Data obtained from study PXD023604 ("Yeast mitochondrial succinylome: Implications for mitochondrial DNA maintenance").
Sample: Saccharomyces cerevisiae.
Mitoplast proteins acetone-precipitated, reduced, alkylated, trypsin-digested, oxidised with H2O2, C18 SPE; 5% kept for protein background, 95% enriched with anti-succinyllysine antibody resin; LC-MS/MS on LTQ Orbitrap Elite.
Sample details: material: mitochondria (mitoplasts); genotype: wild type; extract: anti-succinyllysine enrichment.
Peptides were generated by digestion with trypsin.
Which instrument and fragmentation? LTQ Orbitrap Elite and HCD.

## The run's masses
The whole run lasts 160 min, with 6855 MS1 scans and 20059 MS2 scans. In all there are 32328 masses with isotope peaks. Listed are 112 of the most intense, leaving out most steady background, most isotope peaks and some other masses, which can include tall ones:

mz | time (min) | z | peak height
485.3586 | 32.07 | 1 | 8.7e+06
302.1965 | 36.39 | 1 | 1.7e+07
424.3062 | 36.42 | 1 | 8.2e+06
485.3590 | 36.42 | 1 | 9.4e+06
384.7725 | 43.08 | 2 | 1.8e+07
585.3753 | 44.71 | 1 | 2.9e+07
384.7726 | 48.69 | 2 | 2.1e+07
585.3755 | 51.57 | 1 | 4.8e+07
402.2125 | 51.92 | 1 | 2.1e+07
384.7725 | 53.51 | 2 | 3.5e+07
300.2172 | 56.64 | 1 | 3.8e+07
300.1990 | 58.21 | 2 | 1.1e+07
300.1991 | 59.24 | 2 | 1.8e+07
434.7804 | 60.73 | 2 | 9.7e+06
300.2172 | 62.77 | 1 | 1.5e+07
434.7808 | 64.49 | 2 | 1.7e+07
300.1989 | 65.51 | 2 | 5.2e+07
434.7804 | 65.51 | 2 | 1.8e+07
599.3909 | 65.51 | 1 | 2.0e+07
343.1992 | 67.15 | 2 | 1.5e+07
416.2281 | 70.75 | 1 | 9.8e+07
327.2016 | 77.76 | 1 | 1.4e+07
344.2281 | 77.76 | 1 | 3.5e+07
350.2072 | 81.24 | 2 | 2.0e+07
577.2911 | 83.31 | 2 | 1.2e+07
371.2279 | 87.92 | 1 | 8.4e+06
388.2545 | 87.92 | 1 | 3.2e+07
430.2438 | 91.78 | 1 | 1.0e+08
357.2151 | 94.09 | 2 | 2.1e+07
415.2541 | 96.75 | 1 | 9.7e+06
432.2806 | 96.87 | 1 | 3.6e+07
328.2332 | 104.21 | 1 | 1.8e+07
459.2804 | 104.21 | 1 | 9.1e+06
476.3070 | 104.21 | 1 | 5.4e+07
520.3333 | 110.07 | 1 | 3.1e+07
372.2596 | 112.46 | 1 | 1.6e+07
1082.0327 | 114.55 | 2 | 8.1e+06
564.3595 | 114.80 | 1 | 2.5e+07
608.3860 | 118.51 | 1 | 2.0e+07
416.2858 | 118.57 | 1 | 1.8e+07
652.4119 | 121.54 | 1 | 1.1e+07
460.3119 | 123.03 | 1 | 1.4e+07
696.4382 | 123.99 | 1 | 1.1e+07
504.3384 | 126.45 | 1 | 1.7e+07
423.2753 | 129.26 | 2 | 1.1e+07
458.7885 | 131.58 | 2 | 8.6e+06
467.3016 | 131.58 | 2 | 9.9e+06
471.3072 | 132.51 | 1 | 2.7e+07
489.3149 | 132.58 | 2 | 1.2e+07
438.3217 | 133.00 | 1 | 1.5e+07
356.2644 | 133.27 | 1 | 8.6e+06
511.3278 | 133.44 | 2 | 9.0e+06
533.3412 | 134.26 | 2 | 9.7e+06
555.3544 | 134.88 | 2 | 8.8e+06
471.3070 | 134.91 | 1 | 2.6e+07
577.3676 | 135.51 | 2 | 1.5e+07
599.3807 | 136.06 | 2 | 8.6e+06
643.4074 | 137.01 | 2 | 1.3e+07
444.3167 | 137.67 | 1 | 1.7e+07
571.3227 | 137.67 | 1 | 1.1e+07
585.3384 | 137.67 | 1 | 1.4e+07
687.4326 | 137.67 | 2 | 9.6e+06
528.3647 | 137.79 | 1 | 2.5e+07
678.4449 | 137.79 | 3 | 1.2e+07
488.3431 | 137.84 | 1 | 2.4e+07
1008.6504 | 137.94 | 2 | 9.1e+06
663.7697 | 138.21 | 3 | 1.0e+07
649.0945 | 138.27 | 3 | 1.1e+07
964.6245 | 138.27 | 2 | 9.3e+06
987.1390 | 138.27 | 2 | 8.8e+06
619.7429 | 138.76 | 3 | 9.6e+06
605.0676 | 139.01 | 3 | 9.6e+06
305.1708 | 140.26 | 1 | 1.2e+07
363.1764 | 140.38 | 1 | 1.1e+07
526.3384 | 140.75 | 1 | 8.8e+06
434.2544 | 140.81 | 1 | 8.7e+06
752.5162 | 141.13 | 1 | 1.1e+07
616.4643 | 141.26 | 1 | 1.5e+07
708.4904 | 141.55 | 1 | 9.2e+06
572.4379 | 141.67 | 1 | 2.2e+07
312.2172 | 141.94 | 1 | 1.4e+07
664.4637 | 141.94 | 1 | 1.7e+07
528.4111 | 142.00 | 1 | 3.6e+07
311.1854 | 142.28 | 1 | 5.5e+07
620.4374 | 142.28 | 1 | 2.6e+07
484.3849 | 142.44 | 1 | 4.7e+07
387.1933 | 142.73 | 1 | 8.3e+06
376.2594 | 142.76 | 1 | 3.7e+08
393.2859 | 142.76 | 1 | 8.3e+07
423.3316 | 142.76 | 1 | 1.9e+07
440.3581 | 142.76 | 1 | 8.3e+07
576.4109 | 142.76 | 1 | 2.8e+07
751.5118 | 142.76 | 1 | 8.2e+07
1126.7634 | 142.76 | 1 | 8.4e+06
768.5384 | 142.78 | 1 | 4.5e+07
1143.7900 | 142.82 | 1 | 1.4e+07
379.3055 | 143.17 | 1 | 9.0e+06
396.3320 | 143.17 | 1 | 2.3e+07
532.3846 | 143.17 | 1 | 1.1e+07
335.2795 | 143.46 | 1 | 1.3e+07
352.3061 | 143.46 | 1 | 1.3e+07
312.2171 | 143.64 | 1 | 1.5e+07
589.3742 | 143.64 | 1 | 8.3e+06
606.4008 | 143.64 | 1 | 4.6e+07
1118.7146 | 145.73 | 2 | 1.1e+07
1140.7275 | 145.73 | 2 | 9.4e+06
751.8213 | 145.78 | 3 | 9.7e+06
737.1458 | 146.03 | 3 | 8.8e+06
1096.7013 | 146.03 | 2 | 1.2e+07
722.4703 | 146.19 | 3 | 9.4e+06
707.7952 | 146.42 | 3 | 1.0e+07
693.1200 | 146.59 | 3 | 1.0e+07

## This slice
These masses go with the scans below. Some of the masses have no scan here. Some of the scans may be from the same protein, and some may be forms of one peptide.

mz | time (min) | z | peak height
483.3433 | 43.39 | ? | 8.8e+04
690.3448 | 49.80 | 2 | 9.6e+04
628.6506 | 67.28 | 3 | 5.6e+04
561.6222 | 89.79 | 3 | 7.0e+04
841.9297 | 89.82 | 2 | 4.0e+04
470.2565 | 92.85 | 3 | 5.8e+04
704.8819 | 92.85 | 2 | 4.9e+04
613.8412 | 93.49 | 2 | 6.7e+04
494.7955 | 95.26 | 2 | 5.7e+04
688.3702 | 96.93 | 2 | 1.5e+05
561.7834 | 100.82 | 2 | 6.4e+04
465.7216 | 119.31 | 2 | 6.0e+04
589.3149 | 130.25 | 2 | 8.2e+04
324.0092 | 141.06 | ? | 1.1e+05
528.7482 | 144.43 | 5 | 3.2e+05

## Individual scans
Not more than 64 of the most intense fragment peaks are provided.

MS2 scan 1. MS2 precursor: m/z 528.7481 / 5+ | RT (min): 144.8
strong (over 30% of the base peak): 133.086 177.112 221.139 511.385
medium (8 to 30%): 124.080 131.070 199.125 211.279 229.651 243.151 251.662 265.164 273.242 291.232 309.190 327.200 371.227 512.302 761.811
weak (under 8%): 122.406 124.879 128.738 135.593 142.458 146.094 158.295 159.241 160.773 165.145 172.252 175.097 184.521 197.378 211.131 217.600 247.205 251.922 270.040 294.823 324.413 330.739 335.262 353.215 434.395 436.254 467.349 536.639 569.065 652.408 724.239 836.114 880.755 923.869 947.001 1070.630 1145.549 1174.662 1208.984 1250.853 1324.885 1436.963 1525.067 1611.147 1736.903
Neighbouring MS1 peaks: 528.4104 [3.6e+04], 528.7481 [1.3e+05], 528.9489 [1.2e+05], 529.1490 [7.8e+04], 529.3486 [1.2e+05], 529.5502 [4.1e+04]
Interpretation: unknown

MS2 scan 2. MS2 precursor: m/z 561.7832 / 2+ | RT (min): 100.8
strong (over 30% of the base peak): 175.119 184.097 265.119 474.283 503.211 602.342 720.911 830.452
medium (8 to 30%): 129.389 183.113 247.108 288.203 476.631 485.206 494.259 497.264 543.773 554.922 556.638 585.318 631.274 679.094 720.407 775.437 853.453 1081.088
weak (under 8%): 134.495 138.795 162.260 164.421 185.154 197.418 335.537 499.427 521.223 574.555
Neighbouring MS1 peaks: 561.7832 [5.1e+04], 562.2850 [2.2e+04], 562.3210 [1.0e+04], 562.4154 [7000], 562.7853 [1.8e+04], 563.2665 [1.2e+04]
Interpretation: EYK[Succinyl]QWLR (confidence 0.99)
From: Presequence translocated-associated motor subunit PAM17, mitochondrial (PAM17, P36147)
Assigned peaks: y1 = 175.12, a2 = 265.12, y2 = 288.20, y3 = 474.28, y6^2 = 497.26, b3-18 = 503.21, b3 = 521.22, y4-17 = 585.32, y4 = 602.34, b4-18 = 631.27, y5 = 830.45

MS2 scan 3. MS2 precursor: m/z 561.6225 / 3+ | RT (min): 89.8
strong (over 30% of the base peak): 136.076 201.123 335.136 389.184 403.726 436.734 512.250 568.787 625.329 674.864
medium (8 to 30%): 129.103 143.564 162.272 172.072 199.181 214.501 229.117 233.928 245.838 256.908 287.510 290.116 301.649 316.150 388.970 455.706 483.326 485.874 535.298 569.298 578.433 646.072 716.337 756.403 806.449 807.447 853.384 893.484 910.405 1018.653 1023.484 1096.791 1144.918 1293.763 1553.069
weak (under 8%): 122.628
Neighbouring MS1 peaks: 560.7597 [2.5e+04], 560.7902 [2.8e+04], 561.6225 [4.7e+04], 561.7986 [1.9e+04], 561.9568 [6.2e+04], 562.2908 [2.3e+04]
Interpretation: GNYVIIIGHNPDENK (confidence 0.99)
From: Large ribosomal subunit protein uL2B (RPL2B, P0CX46)
Assigned peaks: y1-18 = 129.10, immonium Y = 136.08, b2 = 172.07, b3 = 335.14, y8^2 = 455.71, y9^2 = 512.25, y10^2 = 568.79, y11^2 = 625.33, y12^2 = 674.86, y13^2 = 756.40, y7 = 853.38, y8 = 910.41, y9 = 1023.48

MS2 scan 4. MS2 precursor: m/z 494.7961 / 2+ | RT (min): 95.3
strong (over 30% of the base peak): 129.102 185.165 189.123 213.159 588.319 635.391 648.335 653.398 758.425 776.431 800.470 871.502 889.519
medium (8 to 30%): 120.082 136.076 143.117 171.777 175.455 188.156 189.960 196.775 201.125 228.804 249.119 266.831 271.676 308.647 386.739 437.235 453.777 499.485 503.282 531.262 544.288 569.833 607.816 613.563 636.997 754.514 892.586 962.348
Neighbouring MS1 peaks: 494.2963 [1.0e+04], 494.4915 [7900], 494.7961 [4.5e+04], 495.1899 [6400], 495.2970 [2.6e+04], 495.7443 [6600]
Interpretation: VLKPGGTFAV (confidence 0.99)
From: Sterol 24-C-methyltransferase ERG6 (ERG6, P25087)
Assigned peaks: immonium F = 120.08, a2 = 185.17, y2 = 189.12, b2 = 213.16, y4 = 437.24, b7-18 = 635.39, y7 = 648.34, b7 = 653.40, y8-18 = 758.43, y8 = 776.43, b8 = 800.47, b9 = 871.50, y9 = 889.52

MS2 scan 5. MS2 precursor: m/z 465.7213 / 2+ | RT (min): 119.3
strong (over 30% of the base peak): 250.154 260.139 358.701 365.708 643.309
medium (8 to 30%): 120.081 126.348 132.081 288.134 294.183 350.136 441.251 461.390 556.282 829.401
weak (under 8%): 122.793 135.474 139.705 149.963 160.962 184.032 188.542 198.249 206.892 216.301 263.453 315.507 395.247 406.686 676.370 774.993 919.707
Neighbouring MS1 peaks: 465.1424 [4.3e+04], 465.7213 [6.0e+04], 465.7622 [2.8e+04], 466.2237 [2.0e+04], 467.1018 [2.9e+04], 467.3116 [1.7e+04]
Interpretation: TWSDFFK (confidence 0.99)
From: Presequence translocated-associated motor subunit PAM17, mitochondrial (PAM17, P36147)
Assigned peaks: immonium F = 120.08, a2 = 260.14, b2 = 288.13, y2 = 294.18, int. SDF = 350.14, y6-17^2 = 406.69, y3 = 441.25, y4 = 556.28, y5 = 643.31, y6 = 829.40

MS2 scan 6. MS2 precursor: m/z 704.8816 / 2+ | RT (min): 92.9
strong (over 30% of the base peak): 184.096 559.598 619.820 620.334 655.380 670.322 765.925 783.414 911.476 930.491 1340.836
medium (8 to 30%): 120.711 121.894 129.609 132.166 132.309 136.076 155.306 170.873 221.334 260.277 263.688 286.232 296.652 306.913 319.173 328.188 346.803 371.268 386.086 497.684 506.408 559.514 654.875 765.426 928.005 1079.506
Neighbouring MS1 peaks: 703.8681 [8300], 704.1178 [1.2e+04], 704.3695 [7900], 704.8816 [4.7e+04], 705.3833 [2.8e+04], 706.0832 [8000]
Interpretation: GIVK[Succinyl]QIVHDSGR (confidence 0.90)
From: Large ribosomal subunit protein uL2B (RPL2B, P0CX46)
Assigned peaks: y3 = 319.17, y10^2 = 619.82, y6 = 670.32, y7 = 783.41, y8 = 911.48

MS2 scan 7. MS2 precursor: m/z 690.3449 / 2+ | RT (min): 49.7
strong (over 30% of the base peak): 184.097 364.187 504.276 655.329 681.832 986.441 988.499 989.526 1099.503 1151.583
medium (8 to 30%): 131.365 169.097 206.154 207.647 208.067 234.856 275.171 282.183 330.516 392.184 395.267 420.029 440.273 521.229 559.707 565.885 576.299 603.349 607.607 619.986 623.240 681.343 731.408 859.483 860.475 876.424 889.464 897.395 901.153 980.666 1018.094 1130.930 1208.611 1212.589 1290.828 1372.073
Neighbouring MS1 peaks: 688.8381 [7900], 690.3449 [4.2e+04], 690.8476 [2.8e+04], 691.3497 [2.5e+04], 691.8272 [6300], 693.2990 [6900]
Interpretation: K[Succinyl]YEQQVTQQK (confidence 0.99)
From: Cytochrome c oxidase assembly protein COX14 (COX14, P39103)
Assigned peaks: y2 = 275.17, a2 = 364.19, b2 = 392.18, y4 = 504.28, b3 = 521.23, y9^2 = 576.30, y5 = 603.35, parent-18^2 = 681.34, parent-17^2 = 681.83, y6 = 731.41, y7 = 859.48, b6 = 876.42, y8 = 988.50, y9 = 1151.58

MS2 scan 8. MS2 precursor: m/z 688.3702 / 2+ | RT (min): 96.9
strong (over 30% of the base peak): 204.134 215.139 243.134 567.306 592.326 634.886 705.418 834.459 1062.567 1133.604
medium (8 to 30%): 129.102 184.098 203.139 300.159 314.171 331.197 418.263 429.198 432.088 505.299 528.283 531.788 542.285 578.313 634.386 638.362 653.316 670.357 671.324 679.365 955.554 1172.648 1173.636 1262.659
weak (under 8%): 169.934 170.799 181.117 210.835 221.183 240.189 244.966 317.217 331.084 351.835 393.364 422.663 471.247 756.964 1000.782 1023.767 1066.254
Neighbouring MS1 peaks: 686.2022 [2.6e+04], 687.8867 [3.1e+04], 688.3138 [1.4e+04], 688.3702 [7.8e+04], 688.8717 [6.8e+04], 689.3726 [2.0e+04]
Interpretation: LEAK[Succinyl]ELSSTIGK (confidence 0.99)
From: Small ribosomal subunit protein bS6m (MRP17, P28778)
Assigned peaks: y1-18 = 129.10, y2 = 204.13, a2 = 215.14, b2 = 243.13, b3 = 314.17, y3 = 317.22, y4 = 418.26, int. EAK[Succinyl] = 429.20, int. K[Succinyl]EL = 471.25, y5 = 505.30, y9^2 = 531.79, b4 = 542.29, y10^2 = 567.31, y6 = 592.33, b5-18 = 653.32, b5 = 671.32, parent-18^2 = 679.37, y7 = 705.42, y8 = 834.46, y9 = 1062.57, y10 = 1133.60, y11 = 1262.66

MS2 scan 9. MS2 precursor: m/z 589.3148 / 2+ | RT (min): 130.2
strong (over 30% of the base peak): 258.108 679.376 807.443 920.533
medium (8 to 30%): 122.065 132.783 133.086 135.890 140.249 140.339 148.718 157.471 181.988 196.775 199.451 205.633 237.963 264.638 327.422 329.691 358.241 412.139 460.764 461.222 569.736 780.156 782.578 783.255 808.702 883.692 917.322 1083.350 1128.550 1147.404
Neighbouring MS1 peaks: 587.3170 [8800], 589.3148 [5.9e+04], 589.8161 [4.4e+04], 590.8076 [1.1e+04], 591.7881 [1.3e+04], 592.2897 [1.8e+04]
Interpretation: no confident match

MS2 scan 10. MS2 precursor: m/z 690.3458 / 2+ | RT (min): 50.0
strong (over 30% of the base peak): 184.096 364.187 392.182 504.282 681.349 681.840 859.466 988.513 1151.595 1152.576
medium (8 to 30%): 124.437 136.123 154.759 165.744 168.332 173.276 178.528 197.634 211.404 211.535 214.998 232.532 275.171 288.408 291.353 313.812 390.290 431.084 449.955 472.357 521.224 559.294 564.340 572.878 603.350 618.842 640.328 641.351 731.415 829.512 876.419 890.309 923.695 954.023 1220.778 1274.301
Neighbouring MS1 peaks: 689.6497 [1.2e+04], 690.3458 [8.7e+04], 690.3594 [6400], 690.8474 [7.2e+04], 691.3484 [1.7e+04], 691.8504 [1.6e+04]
Same precursor as scan 7 and at about the same time. The peaks in common include scan 7's b6, y2, y4, y5, y6, y7, y8 and y9.
Interpretation: K[Succinyl]YEQQVTQQK (confidence 0.99)
From: Cytochrome c oxidase assembly protein COX14 (COX14, P39103)
Assigned peaks: y2 = 275.17, a2 = 364.19, b2 = 392.18, y4 = 504.28, b3 = 521.22, y5 = 603.35, parent-18^2 = 681.35, parent-17^2 = 681.84, y6 = 731.42, y7 = 859.47, b6 = 876.42, y8 = 988.51, y9 = 1151.60

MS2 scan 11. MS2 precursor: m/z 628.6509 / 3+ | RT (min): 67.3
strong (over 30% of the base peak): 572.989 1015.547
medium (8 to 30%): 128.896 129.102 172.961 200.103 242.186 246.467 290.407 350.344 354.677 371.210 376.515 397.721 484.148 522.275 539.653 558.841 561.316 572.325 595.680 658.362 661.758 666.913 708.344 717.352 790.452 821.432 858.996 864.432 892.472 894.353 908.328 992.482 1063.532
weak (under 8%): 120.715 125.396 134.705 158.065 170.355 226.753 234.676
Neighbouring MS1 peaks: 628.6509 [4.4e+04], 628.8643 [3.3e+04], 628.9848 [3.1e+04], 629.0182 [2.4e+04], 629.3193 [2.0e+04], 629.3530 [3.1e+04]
Interpretation: LSHNQQLAQFNNK[Succinyl]NK (confidence 0.80); or LSHNQQLAQFNNKNK[Succinyl] (confidence 0.10)
From: Presequence translocated-associated motor subunit PAM17, mitochondrial (PAM17, P36147)
Assigned peaks for the first candidate: y1-18 = 129.10, b6^2 = 354.68, b6 = 708.34, y5 = 717.35, b7 = 821.43, y6 = 864.43, b8 = 892.47, y7 = 992.48, y8 = 1063.53

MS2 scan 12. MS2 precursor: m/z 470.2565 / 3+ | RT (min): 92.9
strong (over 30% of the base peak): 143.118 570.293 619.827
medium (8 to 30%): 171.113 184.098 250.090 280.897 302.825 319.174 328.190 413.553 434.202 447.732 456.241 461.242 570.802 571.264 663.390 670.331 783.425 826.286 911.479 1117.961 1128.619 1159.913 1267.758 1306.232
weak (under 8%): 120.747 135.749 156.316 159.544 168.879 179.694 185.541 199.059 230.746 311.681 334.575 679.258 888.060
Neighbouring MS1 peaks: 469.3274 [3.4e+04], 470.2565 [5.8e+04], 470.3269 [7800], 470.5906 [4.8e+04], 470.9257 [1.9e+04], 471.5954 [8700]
Same neutral mass as scan 6, at another charge and at about the same time. Recurring here: scan 6's y3, y6, y7, y8 and y10^2.
Interpretation: GIVK[Succinyl]QIVHDSGR (confidence 0.99)
From: Large ribosomal subunit protein uL2B (RPL2B, P0CX46)
Assigned peaks: a2 = 143.12, b2 = 171.11, y3 = 319.17, int. VK[Succinyl] = 328.19, y4 = 434.20, y8-17^2 = 447.73, y8^2 = 456.24, y9^2 = 570.29, y5 = 571.26, y10^2 = 619.83, y6 = 670.33, y7 = 783.43, y8 = 911.48

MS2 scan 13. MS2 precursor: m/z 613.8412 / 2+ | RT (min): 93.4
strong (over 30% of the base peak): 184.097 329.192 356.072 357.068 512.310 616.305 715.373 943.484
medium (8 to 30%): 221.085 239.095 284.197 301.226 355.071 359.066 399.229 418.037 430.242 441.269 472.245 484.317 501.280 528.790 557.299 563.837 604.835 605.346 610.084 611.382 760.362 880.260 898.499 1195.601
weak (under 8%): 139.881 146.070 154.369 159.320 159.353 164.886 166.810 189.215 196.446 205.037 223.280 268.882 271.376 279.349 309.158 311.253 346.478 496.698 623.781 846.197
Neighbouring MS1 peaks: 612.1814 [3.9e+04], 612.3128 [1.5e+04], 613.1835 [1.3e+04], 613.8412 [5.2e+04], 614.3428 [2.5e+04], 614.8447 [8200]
Interpretation: not identified

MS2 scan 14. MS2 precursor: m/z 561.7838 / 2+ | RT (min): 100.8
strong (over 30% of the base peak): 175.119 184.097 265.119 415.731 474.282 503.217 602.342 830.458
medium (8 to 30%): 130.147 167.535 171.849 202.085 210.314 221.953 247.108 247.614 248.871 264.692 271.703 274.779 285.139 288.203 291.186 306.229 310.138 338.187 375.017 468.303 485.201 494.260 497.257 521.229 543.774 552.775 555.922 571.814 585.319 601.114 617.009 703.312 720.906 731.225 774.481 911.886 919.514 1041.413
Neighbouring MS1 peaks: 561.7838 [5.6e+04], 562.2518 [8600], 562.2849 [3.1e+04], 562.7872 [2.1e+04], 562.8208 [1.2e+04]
Same precursor as scan 2 and at about the same time. The peaks in common include scan 2's b3, y1, y2, y3, y4, y5 and y6^2.
Interpretation: EYK[Succinyl]QWLR (confidence 0.99)
From: Presequence translocated-associated motor subunit PAM17, mitochondrial (PAM17, P36147)
Assigned peaks: y1 = 175.12, a2 = 265.12, y2 = 288.20, y5^2 = 415.73, y3 = 474.28, y6^2 = 497.26, b3-18 = 503.22, b3 = 521.23, parent-18^2 = 552.78, y4-17 = 585.32, y4 = 602.34, y5 = 830.46

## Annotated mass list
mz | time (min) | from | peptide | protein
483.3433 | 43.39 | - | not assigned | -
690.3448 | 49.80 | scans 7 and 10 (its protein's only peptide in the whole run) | K[Succinyl]YEQQVTQQK | COX14 (rests on one peptide)
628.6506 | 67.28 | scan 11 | LSHNQQLAQFNNK[Succinyl]NK (site uncertain) | PAM17
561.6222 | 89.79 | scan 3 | GNYVIIIGHNPDENK | RPL2B
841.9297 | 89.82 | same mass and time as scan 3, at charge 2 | GNYVIIIGHNPDENK | RPL2B
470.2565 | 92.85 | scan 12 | GIVK[Succinyl]QIVHDSGR | RPL2B
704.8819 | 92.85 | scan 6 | GIVK[Succinyl]QIVHDSGR | RPL2B
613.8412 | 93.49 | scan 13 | not assigned | -
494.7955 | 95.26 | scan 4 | VLKPGGTFAV | ERG6
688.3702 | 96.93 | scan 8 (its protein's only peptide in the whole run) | LEAK[Succinyl]ELSSTIGK | MRP17 (rests on one peptide)
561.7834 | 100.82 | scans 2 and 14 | EYK[Succinyl]QWLR | PAM17
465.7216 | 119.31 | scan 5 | TWSDFFK | PAM17
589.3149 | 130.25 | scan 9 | not assigned | -
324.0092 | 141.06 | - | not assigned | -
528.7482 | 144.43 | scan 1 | not assigned | -

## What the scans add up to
- Scans 2, 5, 11 and 14: 3 peptides of Presequence translocated-associated motor subunit PAM17, mitochondrial (PAM17, P36147). These scans cover residues 50-56, 129-143 and 178-184 of its 197 residues.
- Scans 3, 6 and 12: 2 peptides of Large ribosomal subunit protein uL2B (RPL2B, P0CX46). These scans cover residues 43-54 and 131-145 of its 254 residues.